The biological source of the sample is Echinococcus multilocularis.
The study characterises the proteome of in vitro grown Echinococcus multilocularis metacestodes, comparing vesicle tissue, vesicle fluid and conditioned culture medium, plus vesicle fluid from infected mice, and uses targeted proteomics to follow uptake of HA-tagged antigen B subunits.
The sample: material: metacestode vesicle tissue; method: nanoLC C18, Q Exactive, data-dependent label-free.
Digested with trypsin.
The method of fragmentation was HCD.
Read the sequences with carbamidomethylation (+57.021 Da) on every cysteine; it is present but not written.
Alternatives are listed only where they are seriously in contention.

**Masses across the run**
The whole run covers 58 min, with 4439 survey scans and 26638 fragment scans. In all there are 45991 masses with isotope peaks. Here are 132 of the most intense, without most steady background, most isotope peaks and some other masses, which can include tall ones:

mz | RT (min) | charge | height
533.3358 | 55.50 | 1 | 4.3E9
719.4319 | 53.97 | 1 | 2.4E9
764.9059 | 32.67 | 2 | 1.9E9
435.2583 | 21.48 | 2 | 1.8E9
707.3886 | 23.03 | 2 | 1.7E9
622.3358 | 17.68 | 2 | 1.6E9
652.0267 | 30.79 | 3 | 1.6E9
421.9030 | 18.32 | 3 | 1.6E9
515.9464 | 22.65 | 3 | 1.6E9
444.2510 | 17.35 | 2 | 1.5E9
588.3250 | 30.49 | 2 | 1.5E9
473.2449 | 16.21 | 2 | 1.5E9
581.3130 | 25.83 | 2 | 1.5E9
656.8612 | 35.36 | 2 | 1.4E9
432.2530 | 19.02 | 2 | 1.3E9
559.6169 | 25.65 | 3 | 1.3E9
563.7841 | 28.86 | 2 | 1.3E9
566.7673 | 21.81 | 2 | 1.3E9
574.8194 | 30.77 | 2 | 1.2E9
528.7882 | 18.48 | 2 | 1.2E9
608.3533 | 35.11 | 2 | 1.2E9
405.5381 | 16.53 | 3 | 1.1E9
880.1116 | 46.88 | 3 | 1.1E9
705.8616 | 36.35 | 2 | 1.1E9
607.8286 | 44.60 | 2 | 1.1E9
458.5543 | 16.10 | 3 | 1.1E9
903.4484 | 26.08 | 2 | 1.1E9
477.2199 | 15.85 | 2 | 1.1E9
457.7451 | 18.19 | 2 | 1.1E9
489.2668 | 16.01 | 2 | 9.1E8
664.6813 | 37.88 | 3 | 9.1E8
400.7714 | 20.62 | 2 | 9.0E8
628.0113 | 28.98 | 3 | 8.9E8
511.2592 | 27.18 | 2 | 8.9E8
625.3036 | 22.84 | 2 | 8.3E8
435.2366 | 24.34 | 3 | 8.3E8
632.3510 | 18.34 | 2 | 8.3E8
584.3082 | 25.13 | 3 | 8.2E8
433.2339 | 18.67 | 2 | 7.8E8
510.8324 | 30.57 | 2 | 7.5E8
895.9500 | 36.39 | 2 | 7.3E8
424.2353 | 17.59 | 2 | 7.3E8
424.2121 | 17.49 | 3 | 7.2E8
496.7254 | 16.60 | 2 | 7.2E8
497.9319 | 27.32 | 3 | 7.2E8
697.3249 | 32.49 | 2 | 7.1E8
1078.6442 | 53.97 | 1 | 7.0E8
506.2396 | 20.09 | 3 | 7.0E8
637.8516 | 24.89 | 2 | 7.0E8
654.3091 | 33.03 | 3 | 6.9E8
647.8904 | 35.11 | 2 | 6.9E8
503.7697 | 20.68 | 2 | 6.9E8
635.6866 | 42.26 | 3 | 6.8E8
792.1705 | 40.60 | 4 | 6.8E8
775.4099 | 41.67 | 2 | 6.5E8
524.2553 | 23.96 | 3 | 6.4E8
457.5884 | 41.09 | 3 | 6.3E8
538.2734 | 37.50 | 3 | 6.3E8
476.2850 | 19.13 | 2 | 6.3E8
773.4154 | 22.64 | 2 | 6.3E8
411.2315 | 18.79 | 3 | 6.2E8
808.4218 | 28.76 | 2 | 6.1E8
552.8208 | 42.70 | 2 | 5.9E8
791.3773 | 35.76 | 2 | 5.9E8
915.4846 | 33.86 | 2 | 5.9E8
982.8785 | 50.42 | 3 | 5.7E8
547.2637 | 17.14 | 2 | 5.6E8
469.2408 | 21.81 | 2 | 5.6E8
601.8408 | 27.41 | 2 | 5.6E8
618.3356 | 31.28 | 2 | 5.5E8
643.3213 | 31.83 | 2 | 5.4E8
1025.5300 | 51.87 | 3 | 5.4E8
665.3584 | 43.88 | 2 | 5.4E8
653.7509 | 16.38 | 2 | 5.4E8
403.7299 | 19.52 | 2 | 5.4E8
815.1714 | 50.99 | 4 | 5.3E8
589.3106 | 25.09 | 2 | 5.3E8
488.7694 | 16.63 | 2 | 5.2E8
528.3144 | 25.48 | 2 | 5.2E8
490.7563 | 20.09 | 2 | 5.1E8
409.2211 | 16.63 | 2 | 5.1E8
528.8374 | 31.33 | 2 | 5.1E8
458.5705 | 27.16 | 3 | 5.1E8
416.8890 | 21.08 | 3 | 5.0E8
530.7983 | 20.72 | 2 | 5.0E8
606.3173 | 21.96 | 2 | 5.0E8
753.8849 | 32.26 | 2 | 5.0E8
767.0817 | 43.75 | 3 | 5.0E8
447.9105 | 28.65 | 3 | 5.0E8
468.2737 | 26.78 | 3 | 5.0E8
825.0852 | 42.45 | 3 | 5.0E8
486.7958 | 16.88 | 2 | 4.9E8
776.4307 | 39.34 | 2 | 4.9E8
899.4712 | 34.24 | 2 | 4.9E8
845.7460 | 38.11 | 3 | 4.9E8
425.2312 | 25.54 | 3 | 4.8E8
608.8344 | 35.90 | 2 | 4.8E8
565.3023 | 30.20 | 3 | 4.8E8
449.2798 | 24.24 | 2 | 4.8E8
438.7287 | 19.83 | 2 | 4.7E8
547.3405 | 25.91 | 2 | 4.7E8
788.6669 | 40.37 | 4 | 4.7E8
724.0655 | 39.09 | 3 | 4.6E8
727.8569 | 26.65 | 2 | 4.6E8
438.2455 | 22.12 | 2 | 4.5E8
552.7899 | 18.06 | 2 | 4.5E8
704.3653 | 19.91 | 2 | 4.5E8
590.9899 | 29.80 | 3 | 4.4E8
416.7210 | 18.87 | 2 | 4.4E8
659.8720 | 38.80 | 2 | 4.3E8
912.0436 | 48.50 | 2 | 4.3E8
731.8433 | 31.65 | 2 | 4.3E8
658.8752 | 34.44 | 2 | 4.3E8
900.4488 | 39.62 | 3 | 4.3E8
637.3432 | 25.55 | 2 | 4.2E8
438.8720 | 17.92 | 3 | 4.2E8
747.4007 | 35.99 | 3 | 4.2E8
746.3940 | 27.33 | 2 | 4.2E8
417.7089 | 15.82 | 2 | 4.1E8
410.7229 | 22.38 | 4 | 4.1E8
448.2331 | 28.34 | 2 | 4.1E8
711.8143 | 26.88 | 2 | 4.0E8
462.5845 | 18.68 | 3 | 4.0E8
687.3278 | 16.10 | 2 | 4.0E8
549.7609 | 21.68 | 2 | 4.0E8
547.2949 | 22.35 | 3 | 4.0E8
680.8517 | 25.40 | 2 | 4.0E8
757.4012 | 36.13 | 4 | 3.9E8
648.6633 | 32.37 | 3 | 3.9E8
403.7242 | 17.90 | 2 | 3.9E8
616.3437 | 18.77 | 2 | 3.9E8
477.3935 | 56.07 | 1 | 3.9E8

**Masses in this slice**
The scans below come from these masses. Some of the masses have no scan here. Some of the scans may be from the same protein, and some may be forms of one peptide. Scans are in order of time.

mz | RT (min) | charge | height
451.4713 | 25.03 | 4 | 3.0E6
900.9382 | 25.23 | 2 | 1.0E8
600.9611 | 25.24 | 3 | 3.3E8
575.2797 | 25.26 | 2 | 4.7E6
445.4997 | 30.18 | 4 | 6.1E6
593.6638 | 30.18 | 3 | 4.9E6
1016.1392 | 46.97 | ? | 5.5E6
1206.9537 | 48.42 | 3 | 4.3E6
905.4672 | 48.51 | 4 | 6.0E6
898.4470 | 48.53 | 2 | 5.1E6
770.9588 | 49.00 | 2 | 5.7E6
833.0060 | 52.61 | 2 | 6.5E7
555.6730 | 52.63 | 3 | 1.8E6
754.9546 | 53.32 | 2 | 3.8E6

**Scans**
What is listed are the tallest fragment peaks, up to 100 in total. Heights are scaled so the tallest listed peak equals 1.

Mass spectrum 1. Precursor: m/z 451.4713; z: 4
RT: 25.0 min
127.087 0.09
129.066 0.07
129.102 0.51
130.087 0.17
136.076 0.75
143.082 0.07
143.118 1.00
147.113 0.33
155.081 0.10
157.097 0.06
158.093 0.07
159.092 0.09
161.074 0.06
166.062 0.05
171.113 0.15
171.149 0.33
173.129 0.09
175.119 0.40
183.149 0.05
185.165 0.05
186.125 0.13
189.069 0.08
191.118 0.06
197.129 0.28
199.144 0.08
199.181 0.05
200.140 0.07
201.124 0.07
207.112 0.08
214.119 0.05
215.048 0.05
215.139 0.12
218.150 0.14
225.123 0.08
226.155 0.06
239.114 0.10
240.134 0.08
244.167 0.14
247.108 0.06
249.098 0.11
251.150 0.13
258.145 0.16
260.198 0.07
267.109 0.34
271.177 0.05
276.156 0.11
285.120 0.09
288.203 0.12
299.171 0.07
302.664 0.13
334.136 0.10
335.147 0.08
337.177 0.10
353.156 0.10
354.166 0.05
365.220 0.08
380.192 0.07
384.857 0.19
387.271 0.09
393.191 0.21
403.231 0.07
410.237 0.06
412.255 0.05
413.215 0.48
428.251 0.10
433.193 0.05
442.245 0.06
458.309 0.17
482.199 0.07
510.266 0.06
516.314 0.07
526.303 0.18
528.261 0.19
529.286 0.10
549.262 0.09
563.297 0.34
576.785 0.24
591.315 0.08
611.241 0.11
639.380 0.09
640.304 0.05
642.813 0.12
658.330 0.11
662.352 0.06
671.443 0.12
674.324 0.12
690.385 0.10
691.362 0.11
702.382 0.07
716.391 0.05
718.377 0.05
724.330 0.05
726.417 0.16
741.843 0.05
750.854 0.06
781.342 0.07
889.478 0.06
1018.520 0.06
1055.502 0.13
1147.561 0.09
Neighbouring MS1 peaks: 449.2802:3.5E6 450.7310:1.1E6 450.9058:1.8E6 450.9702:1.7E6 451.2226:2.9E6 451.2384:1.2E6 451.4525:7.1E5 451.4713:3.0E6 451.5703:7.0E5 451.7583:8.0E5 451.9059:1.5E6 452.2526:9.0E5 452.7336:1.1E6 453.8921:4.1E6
Match: MGITNHEEYSLIHEK with an M+2 precursor
How sure: strong, 95%
From: Talin 2 (EmuJ_001166200, A0A068XTY4)
Fragment annotation: y1 +K 147.113, y2 +E 276.156, y3 +H 413.215, y3++ 207.112, y4 +I 526.303, y5 +L 639.380, y6 +S 726.417, y7 +Y 889.478, y8 +E 1018.520, y9 +E 1147.561, y10++ +H 642.813, b2 +MG 189.069, y1-H2O 129.102, y1-NH3 130.087, y2-H2O 258.145, y12-NH3++ 741.843, a2 161.074, internal TNH-H2O 335.147, internal TNH 353.156, internal IHE 380.192, internal TNHE 482.199, imm Y 136.076

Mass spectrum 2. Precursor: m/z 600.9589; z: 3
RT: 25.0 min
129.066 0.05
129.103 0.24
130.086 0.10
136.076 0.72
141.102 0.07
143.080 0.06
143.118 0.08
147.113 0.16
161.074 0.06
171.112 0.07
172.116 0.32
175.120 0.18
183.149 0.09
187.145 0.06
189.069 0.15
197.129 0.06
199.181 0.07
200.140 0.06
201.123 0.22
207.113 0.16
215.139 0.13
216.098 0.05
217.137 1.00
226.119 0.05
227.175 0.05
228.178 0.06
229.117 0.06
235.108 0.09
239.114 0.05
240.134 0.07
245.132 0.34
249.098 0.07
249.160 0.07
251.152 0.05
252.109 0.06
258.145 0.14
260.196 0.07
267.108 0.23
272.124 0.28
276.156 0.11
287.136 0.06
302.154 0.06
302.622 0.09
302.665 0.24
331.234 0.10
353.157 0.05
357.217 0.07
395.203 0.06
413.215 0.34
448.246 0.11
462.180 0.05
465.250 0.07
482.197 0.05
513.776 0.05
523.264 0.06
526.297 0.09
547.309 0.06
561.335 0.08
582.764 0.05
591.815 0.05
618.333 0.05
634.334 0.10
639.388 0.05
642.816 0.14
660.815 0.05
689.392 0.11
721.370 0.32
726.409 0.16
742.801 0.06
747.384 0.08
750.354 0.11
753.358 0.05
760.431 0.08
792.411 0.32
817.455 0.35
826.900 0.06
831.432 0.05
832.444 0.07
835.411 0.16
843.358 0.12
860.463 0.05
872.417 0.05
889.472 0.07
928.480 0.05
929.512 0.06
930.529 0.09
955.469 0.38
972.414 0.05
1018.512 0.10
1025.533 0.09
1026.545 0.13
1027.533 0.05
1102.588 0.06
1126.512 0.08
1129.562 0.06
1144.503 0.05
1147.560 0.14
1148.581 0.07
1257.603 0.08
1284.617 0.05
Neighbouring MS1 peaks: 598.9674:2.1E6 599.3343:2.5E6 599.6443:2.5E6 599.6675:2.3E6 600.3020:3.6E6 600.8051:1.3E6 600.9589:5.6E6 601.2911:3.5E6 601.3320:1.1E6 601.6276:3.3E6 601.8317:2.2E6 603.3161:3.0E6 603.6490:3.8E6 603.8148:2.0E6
Match: MGITNHEEYSLIHEK
How sure: very strong, 99%
From: Talin 2 (EmuJ_001166200, A0A068XTY4)
Fragment annotation: y1 +K 147.113, y2 +E 276.156, y3 +H 413.215, y3++ 207.113, y4 +I 526.297, y5 +L 639.388, y6 +S 726.409, y7 +Y 889.472, y8 +E 1018.512, y9 +E 1147.560, y10 +H 1284.617, y10++ 642.816, y12++ +TN 750.354, y14++ +GI 835.411, b2 +MG 189.069, b3 +I 302.154, y1-H2O 129.103, y1-NH3 130.086, y2-H2O 258.145, y3-H2O 395.203, y9-H2O 1129.562, y14-NH3++ 826.900, a2 161.074, internal TNH 353.157, internal TNHE 482.197, imm Y 136.076

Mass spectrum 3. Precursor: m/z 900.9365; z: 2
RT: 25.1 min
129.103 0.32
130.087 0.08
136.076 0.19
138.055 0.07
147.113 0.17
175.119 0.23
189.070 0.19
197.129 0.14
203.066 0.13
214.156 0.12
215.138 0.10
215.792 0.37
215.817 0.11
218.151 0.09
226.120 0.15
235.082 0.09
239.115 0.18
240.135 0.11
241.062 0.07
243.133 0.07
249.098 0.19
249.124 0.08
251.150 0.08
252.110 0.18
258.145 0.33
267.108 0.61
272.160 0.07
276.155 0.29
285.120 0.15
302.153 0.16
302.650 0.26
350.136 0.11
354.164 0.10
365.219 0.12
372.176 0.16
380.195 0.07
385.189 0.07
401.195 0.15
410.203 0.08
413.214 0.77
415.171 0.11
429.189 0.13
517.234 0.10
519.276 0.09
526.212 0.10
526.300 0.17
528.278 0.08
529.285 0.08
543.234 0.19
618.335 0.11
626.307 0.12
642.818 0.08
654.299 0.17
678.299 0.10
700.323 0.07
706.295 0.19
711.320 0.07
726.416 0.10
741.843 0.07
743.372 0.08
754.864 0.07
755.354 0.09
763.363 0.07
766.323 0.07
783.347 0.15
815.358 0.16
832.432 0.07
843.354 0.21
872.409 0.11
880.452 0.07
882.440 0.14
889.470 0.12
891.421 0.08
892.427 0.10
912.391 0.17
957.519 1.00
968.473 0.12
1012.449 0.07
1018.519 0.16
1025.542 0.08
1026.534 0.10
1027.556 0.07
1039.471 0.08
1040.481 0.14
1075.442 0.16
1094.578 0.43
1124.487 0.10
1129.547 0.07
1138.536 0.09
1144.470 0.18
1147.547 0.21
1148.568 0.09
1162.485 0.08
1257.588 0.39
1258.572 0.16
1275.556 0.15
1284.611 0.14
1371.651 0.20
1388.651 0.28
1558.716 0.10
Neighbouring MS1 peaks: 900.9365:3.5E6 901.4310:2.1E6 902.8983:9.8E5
The same neutral mass as scan 2, at another charge and at about the same time. Shared peaks include scan 2's y3, y4, y6, y7, y8, y9, y10 and y10++.
Match: MGITNHEEYSLIHEK
How sure: very strong, 99%
From: Talin 2 (EmuJ_001166200, A0A068XTY4)
Fragment annotation: y1 +K 147.113, y2 +E 276.155, y3 +H 413.214, y4 +I 526.300, y6 +SL 726.416, y7 +Y 889.470, y8 +E 1018.519, y9 +E 1147.547, y10 +H 1284.611, y10++ 642.818, b2 +MG 189.070, b3 +I 302.153, b6 +TNH 654.299, b7 +E 783.347, b8 +E 912.391, b9 +Y 1075.442, b10 +S 1162.485, b11 +L 1275.556, b12 +I 1388.651, b13++ +H 763.363, y1-H2O 129.103, y1-NH3 130.087, y2-H2O 258.145, y9-H2O 1129.547, y12-NH3++ 741.843, b4-H2O 385.189, b7-NH3 766.323, b10-H2O 1144.470, b12-NH3 1371.651, a6 626.307, a7 755.354, parent-NH3++ 892.427, internal GIT 272.160, internal IHE 380.195, imm Y 136.076
Further peaks fit a co-eluting peptide: YGAHNYHPIEVALCR [z=2] - y1 175.119, b4 429.189, b5 543.234, y5 618.335, b6 706.295, b7 843.354, y8 957.519, y9 1094.578

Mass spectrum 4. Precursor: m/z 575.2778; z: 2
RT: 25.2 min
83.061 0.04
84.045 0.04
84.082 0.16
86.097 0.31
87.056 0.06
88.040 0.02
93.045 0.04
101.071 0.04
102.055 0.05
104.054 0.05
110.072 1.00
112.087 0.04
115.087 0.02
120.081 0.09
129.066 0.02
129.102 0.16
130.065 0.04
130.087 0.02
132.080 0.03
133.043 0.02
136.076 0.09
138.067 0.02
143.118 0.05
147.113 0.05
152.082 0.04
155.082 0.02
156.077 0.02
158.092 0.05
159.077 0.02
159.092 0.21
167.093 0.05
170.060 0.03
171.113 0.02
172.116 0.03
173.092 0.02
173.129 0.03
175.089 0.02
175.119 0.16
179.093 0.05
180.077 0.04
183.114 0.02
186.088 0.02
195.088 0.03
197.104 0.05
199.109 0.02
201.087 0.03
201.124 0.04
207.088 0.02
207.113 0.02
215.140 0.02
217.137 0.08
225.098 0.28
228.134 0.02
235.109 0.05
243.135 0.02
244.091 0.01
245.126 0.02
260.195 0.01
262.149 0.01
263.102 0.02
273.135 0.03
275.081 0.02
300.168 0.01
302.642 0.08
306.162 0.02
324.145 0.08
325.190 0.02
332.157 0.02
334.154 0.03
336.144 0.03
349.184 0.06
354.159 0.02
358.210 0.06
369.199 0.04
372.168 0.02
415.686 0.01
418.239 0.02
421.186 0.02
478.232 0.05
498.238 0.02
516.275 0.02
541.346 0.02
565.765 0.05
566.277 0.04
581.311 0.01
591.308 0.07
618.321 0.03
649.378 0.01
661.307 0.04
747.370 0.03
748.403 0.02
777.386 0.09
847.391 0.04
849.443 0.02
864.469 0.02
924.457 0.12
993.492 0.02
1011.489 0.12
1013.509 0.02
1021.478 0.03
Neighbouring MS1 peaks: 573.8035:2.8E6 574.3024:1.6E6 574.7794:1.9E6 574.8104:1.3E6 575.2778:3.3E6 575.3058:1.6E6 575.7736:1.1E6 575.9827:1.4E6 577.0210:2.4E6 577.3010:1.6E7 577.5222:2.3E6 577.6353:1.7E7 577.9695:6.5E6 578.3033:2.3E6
Match: HSFWLESSR with an M+1 precursor
How sure: very strong, 99%
From: Talin 2 (EmuJ_001166200, A0A068XTY4)
Fragment annotation: y1 +R 175.119, y2 +S 262.149, y3 +S 349.184, y4 +E 478.232, y5 +L 591.308, y6 +W 777.386, y7 +F 924.457, y8 +S 1011.489, b2 +HS 225.098, b3 +F 372.168, y1-NH3 158.092, y2-NH3 245.126, y3-NH3 332.157, y8-H2O 993.492, b2-H2O 207.088, b3-H2O 354.159, a2 197.104, parent-H2O++ 565.765, internal SF-CO 207.113, internal LE-CO 215.140, internal SF 235.109, internal LE 243.135, internal WL 300.168, internal FW-CO 306.162, internal FW 334.154, internal SFW 421.186, imm E-H2O 84.045, imm L/I 86.097, imm E 102.055, imm H 110.072, imm R-NH3 112.087, imm F 120.081, imm W 159.092

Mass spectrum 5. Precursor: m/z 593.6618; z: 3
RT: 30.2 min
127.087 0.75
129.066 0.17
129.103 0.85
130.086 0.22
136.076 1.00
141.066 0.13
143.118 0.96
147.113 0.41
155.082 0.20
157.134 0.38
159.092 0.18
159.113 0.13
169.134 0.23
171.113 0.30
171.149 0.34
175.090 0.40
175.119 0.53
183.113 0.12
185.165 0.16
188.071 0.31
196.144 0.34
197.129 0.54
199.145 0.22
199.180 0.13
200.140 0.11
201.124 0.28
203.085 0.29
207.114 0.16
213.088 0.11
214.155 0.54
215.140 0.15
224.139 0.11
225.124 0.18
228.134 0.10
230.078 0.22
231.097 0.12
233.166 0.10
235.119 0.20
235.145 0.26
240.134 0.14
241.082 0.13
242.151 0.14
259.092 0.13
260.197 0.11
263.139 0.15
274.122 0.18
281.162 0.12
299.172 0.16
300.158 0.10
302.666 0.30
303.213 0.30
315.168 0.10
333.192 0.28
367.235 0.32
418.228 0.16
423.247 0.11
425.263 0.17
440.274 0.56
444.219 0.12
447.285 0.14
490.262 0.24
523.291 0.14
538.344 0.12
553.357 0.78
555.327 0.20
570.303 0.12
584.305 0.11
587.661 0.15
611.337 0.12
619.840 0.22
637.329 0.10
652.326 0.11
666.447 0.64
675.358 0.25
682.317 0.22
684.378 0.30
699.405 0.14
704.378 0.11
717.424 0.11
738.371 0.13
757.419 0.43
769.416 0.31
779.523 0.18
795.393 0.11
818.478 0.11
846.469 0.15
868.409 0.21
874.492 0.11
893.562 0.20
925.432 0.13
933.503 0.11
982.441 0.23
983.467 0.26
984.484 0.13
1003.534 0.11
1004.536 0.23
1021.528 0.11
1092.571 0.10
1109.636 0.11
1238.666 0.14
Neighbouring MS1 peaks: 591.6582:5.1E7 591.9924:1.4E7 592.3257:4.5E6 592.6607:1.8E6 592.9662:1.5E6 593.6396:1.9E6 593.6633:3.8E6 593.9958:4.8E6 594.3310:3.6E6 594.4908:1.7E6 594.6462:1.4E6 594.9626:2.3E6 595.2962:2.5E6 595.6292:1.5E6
Match: QLGIEETDNLLLHRK
How sure: very strong, 99%
From: Talin 2 (EmuJ_001166200, A0A068XTY4)
Fragment annotation: y1 +K 147.113, y2 +R 303.213, y3 +H 440.274, y4 +L 553.357, y5 +L 666.447, y6 +L 779.523, y7 +N 893.562, y7++ 447.285, y9 +TD 1109.636, y9++ 555.327, y10 +E 1238.666, y10++ 619.840, y11++ +E 684.378, y13++ +GI 769.416, b2 +QL 242.151, b3 +G 299.172, y1-H2O 129.103, y1-NH3 130.086, y3-NH3 423.247, y10-NH3++ 611.337, y11-H2O++ 675.358, b2-H2O 224.139, b2-NH3 225.124, b3-H2O 281.162, b5-H2O 523.291, b6-H2O 652.326, b8-H2O 868.409, b9-H2O 982.441, a2 214.155, parent-H2O+++ 587.661

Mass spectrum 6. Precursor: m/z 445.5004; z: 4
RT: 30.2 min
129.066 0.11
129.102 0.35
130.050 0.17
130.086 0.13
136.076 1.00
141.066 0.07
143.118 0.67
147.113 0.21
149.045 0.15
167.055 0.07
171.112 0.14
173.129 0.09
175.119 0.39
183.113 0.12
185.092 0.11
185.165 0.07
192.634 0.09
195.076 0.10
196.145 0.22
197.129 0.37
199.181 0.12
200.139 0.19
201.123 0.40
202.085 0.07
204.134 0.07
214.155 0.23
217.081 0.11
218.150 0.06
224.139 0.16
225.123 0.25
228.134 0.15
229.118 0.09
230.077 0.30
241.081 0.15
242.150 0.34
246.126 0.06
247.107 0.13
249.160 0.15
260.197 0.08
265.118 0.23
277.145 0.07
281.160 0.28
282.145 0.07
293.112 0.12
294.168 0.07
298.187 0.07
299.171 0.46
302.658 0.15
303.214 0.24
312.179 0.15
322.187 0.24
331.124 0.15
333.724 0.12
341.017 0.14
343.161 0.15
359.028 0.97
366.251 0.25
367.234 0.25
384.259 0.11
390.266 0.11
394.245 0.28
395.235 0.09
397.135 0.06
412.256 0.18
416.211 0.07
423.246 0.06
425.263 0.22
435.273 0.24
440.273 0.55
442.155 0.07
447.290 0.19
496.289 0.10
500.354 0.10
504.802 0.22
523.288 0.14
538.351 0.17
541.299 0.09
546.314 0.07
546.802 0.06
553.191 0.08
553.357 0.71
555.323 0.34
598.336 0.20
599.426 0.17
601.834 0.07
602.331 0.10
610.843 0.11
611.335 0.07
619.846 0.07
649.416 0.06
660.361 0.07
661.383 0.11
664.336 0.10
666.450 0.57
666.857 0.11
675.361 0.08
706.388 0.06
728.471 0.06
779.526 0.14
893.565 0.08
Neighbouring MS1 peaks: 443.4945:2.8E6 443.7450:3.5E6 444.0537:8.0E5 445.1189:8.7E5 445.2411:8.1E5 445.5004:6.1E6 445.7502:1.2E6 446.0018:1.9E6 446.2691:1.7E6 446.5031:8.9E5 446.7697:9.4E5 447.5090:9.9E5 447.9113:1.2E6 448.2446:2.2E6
The same neutral mass as scan 5, in a different charge state and at about the same time. Shared peaks include scan 5's y2, y3, y4, y6, y7, y7++, y9++ and y10++.
Match: QLGIEETDNLLLHRK
How sure: very strong, 99%
From: Talin 2 (EmuJ_001166200, A0A068XTY4)
Fragment annotation: y1 +K 147.113, y2 +R 303.214, y3 +H 440.273, y4 +L 553.357, y5++ +L 333.724, y6 +L 779.526, y6++ 390.266, y7 +N 893.565, y7++ 447.290, y8++ +D 504.802, y9++ +T 555.323, y10++ +E 619.846, b2 +QL 242.150, b3 +G 299.171, b4 +I 412.256, b5 +E 541.299, y1-H2O 129.102, y1-NH3 130.086, y3-NH3 423.246, y5-NH3 649.416, y8-NH3++ 496.289, y10-H2O++ 610.843, y10-NH3++ 611.335, y11-H2O++ 675.361, b2-H2O 224.139, b2-NH3 225.123, b3-H2O 281.160, b3-NH3 282.145, b4-H2O 394.245, b5-H2O 523.288, a2 214.155, a4 384.259, internal TDN 331.124, internal DNL 343.161

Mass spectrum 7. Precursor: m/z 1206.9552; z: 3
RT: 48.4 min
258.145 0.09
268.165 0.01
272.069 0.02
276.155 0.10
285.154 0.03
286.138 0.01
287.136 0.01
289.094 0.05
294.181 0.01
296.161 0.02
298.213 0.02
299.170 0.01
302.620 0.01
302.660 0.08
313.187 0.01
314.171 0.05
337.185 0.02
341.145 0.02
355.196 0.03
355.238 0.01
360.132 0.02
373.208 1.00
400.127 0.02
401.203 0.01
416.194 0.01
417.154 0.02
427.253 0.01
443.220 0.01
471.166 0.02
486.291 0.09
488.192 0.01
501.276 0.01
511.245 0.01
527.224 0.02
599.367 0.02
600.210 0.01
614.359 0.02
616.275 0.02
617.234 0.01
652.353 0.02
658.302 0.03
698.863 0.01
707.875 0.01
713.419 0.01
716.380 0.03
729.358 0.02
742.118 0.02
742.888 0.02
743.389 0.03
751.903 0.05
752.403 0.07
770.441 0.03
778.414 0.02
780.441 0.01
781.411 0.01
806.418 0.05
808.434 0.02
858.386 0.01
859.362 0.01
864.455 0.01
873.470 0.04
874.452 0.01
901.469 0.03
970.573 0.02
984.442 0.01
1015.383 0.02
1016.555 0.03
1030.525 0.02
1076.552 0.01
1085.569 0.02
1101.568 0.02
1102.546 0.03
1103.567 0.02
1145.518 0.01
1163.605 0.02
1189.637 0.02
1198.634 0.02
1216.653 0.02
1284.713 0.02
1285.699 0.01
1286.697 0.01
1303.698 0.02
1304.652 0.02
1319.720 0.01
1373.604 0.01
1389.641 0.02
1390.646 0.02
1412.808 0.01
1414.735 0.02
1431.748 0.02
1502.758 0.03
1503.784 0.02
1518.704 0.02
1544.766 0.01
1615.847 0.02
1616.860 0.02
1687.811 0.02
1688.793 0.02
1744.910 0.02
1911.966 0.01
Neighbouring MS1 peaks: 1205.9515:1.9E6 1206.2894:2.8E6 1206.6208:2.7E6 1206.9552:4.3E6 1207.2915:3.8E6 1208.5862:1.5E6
Match: EAILNGAHPISLSQAIELAGLQCQ(deam)AEMGNLIPEK with an M+2 precursor
How sure: very weak, 35%
Close rivals: EAILNGAHPISLSQAIELAGLQCQAEMGNLIPEK with an M+3 precursor (very weak, 30%); EAILNGAHPISLSQAIELAGLQ(deam)CQAEMGNLIPEK with an M+2 precursor (very weak, 20%); anything else (very weak, 15%)
Either deamidation, or the instrument picked a heavier isotope.
From: Talin 2 (EmuJ_001166200, A0A068XTY4)
Fragment annotation (best match): y2 +EK 276.155, y3 +P 373.208, y4 +I 486.291, y5 +L 599.367, y6 +N 713.419, y7 +G 770.441, y8 +M 901.469, y9 +E 1030.525, y10 +A 1101.568, y12 +CQ(deam) 1390.646, y13 +Q 1518.704, y15 +GL 1688.793, b3 +EAI 314.171, b4 +L 427.253, b8 806.418, b10 +PI 1016.555, b11 +S 1103.567, b12 +L 1216.653, b13 +S 1303.698, b13++ 652.353, b14 +Q 1431.748, b14++ 716.380, b15++ +A 751.903, b16++ +I 808.434, b17 +E 1744.910, y2-H2O 258.145, y3-H2O 355.196, y12-NH3 1373.604, b3-H2O 296.161, b11-H2O 1085.569, b12-H2O 1198.634, b13-H2O 1285.699, b13-NH3 1286.697, b14-NH3 1414.735, b14-NH3++ 707.875, b15-H2O++ 742.888, b15-NH3++ 743.389, b17-NH3++ 864.455, a8 778.414, internal LNG 285.154, internal SQA 287.136, internal QC 289.094, internal AIL 298.213, internal GLQ 299.170, internal QAI 313.187, internal MGNL 416.194, b15++ iso1 752.403

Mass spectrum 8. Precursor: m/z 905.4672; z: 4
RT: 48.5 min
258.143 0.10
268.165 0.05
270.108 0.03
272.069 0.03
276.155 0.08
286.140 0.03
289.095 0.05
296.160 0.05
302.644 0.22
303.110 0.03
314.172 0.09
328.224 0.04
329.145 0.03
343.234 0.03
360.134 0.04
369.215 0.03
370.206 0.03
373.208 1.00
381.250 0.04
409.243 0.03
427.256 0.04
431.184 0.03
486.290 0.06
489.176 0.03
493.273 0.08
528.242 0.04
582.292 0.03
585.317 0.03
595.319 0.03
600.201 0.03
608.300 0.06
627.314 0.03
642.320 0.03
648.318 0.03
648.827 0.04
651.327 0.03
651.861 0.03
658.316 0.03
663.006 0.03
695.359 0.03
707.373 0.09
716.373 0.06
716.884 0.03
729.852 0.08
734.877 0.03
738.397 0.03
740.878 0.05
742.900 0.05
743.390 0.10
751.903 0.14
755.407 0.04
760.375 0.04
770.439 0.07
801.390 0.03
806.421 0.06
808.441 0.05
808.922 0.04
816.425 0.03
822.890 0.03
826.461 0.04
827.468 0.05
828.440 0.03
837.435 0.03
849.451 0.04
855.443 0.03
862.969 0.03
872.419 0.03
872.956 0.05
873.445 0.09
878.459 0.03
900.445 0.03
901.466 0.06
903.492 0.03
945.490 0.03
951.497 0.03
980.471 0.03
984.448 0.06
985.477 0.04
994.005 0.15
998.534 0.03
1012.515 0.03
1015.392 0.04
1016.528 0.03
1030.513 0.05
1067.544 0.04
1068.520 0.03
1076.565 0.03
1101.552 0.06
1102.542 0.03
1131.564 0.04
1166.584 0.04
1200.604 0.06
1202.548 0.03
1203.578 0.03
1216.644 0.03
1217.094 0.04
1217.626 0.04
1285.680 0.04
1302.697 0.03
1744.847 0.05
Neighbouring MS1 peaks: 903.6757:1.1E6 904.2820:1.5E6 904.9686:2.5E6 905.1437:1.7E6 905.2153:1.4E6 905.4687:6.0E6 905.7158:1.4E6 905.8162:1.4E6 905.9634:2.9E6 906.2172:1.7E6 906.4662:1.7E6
Match: EAILNGAHPISLSQAIELAGLQCQAEMGNLIPEK with an M+3 precursor
How sure: weak, 55%
Close rivals: EAILNGAHPISLSQAIELAGLQ(deam)CQAEMGNLIPEK with an M+2 precursor (very weak, 20%); EAILNGAHPISLSQAIELAGLQCQ(deam)AEMGNLIPEK with an M+2 precursor (very weak, 15%)
Either deamidation, or the instrument picked a heavier isotope.
From: Talin 2 (EmuJ_001166200, A0A068XTY4)
Fragment annotation (best match): y2 +EK 276.155, y3 +P 373.208, y4 +I 486.290, y7 +GNL 770.439, y8 +M 901.466, y9 +E 1030.513, y10 +A 1101.552, y22++ 1200.604, b3 +EAI 314.172, b4 +L 427.256, b8 806.421, b14++ 716.373, b15++ +A 751.903, b16++ +I 808.441, b17++ +E 872.956, y2-H2O 258.143, y9-H2O 1012.515, b3-H2O 296.160, b4-H2O 409.243, b10-H2O 998.534, b13-H2O 1285.680, b14-H2O++ 707.373, b15-H2O++ 742.900, b15-NH3++ 743.390, parent-NH3++++ 900.445, internal QC 289.095, internal MGN 303.110, internal QAE 329.145, internal CQA 360.134, internal AGLQ 370.206, internal CQAE 489.176

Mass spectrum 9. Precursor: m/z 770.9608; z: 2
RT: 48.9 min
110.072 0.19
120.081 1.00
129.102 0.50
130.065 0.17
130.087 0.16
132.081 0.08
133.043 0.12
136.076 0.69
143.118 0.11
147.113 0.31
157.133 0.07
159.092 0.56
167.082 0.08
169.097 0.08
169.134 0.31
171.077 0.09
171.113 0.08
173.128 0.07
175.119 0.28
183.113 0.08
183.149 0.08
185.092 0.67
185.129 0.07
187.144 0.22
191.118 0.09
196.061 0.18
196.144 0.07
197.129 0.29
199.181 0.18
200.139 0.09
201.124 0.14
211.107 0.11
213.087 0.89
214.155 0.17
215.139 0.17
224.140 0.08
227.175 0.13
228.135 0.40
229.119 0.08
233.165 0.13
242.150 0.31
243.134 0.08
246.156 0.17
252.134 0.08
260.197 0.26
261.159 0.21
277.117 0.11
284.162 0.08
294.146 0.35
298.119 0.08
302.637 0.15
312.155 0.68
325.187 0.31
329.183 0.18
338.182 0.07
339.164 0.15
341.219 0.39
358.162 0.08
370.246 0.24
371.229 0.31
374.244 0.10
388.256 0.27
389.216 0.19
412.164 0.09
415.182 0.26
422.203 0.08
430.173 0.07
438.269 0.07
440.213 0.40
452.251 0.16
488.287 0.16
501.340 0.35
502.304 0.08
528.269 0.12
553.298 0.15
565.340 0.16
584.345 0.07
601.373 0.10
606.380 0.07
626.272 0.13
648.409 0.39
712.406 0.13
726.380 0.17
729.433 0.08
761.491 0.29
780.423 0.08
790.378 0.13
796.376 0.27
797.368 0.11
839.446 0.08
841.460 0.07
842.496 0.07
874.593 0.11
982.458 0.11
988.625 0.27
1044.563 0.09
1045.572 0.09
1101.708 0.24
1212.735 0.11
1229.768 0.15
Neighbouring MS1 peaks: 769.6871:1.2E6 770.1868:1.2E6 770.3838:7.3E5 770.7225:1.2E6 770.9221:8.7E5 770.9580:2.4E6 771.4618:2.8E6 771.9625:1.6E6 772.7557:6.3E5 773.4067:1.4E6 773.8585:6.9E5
Match: DPVQLNLLFIQLK
How sure: very strong, 99%
From: Talin 2 (EmuJ_001166200, A0A068XTY4)
Fragment annotation: y1 +K 147.113, y2 +L 260.197, y3 +Q 388.256, y4 +I 501.340, y5 +F 648.409, y6 +L 761.491, y8 +NL 988.625, y9 +L 1101.708, y10 +Q 1229.768, b2 +DP 213.087, b3 +V 312.155, b4 +Q 440.213, b5 +L 553.298, b7 +NL 780.423, y1-H2O 129.102, y1-NH3 130.087, y3-H2O 370.246, y3-NH3 371.229, y10-NH3 1212.735, b3-H2O 294.146, b4-H2O 422.203, a2 185.092, a3 284.162, internal PVQ 325.187, internal VQL 341.219, internal LLF 374.244, internal FIQ 389.216, internal PVQL 438.269, internal NLLF 488.287, internal LFIQ 502.304, imm F 120.081

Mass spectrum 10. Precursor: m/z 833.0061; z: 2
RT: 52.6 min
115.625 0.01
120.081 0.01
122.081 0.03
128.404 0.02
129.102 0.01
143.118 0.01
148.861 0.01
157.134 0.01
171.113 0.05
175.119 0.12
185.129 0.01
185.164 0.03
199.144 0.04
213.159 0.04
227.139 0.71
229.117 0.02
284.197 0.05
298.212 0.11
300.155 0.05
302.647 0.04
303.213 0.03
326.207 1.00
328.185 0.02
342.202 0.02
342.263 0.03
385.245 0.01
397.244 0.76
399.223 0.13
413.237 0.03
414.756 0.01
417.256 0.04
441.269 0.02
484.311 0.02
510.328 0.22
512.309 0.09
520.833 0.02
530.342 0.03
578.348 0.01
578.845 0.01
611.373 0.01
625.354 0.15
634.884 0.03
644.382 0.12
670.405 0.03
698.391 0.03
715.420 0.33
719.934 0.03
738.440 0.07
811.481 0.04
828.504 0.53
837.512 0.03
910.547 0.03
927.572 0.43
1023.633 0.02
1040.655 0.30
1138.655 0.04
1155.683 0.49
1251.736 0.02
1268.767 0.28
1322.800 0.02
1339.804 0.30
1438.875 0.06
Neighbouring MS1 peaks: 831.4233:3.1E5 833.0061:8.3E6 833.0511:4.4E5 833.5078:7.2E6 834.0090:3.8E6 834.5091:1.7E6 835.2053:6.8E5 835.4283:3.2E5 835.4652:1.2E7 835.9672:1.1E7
Match: (ac)-AIVALDLVIANLNKR
How sure: very strong, 99%
From: Talin 2 (EmuJ_001166200, A0A068XTY4)
Fragment annotation: y1 +R 175.119, y2 +K 303.213, y3 +N 417.256, y4 +L 530.342, y5 +N 644.382, y6 +A 715.420, y7 +I 828.504, y7++ 414.756, y8 +V 927.572, y9 +L 1040.655, y9++ 520.833, y10 +D 1155.683, y10++ 578.348, y11 +L 1268.767, y11++ 634.884, y12 +A 1339.804, y12++ 670.405, y13 +V 1438.875, y13++ 719.934, b2 +(ac)-AI 227.139, b3 +V 326.207, b4 +A 397.244, b5 +L 510.328, b6 +D 625.354, b7 +L 738.440, b8 +V 837.512, y6-NH3 698.391, y7-NH3 811.481, y8-NH3 910.547, y9-NH3 1023.633, y10-NH3 1138.655, y11-NH3 1251.736, a2 199.144, a3 298.212, internal VA-CO 143.118, internal AL-CO 157.134, internal VA 171.113, internal AL 185.129, internal IV-CO 185.164, internal IV 213.159, internal LD 229.117, internal IVA 284.197, internal ALD 300.155, internal DLV 328.185, internal LDL 342.202, internal VALD 399.223, internal ALDL 413.237, internal LDLV 441.269, y10++ iso1 578.845

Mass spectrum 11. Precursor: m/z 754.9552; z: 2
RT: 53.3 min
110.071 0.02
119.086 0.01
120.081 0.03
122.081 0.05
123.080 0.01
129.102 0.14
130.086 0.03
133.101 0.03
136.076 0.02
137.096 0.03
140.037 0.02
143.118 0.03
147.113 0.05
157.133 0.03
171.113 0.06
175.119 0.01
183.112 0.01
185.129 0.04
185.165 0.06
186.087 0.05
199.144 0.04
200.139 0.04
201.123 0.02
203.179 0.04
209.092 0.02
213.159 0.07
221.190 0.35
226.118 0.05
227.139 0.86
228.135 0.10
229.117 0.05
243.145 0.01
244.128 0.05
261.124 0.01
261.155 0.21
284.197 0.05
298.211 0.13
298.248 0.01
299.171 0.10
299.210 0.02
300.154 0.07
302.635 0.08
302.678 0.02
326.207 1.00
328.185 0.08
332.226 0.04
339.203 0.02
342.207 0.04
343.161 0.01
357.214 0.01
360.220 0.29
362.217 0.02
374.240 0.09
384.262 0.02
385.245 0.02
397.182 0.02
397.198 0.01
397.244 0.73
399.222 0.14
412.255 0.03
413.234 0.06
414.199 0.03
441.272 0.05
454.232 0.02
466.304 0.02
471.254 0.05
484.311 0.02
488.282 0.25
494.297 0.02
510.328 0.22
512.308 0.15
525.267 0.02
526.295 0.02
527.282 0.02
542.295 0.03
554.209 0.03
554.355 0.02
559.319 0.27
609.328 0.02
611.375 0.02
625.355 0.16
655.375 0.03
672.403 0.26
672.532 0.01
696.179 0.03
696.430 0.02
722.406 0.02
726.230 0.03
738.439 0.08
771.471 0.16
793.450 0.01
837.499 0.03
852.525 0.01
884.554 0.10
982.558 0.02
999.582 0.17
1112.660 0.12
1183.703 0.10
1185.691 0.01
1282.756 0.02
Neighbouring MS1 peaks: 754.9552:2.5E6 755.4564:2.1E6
Relative to scan 10, this peptide measures about 156.10 Da lighter. Shared peaks include scan 10's b2, b3, b4, b5, b6, b7 and b8. Moved by the same mass: that scan's y2 to 147.113 (y1 here), y3 to 261.155 (y2 here), y4 to 374.240 (y3 here), y5 to 488.282 (y4 here), y6 to 559.319 (y5 here).
Match: (ac)-AIVALDLVIANLNK
How sure: very strong, 99%
From: Talin 2 (EmuJ_001166200, A0A068XTY4)
Fragment annotation: y1 +K 147.113, y2 +N 261.155, y3 +L 374.240, y4 +N 488.282, y5 +A 559.319, y6 +I 672.403, y7 +V 771.471, y8 +L 884.554, y9 +D 999.582, y10 +L 1112.660, y11 +A 1183.703, b2 +(ac)-AI 227.139, b3 +V 326.207, b4 +A 397.244, b5 +L 510.328, b6 +D 625.355, b7 +L 738.439, b8 +V 837.499, y1-H2O 129.102, y1-NH3 130.086, y2-H2O 243.145, y2-NH3 244.128, y3-NH3 357.214, y4-NH3 471.254, y5-NH3 542.295, y6-NH3 655.375, y9-NH3 982.558, a2 199.144, a3 298.211, internal VA-CO 143.118, internal AL-CO 157.133, internal VA 171.113, internal AL 185.129, internal IV-CO 185.165, internal AN 186.087, internal NL-CO 200.139, internal LD-CO 201.123, internal IV 213.159, internal NL 228.135, internal LD 229.117, internal IVA 284.197, internal IAN 299.171, internal ALD 300.154, internal DLV 328.185, internal VALD 399.222, internal IANL 412.255, internal LDLV 441.272

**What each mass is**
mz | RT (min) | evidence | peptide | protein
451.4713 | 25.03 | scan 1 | MGITNHEEYSLIHEK with an M+2 precursor | Talin 2 (A0A068XTY4)
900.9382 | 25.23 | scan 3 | MGITNHEEYSLIHEK | Talin 2 (A0A068XTY4)
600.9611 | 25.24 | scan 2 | MGITNHEEYSLIHEK | Talin 2 (A0A068XTY4)
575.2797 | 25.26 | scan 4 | HSFWLESSR with an M+1 precursor | Talin 2 (A0A068XTY4)
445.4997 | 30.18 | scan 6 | QLGIEETDNLLLHRK | Talin 2 (A0A068XTY4)
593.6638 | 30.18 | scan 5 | QLGIEETDNLLLHRK | Talin 2 (A0A068XTY4)
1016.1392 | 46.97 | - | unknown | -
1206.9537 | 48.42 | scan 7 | EAILNGAHPISLSQAIELAGLQCQ(deam)AEMGNLIPEK with an M+2 precursor (uncertain) | Talin 2 (A0A068XTY4)
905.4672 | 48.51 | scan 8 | EAILNGAHPISLSQAIELAGLQCQAEMGNLIPEK with an M+3 precursor (uncertain) | Talin 2 (A0A068XTY4)
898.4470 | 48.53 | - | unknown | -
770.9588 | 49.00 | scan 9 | DPVQLNLLFIQLK | Talin 2 (A0A068XTY4)
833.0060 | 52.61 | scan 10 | (ac)-AIVALDLVIANLNKR | Talin 2 (A0A068XTY4)
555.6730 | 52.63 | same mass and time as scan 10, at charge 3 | (ac)-AIVALDLVIANLNKR | Talin 2 (A0A068XTY4)
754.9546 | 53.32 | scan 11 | (ac)-AIVALDLVIANLNK | Talin 2 (A0A068XTY4)

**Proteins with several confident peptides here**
- Scans 1, 2, 3, 4, 5, 6, 7, 8, 9, 10 and 11: 7 peptides of Talin 2 (EmuJ_001166200, A0A068XTY4). These scans cover residues 2-16, 56-64, 117-131, 174-188 and 200-246 of its 3006 residues.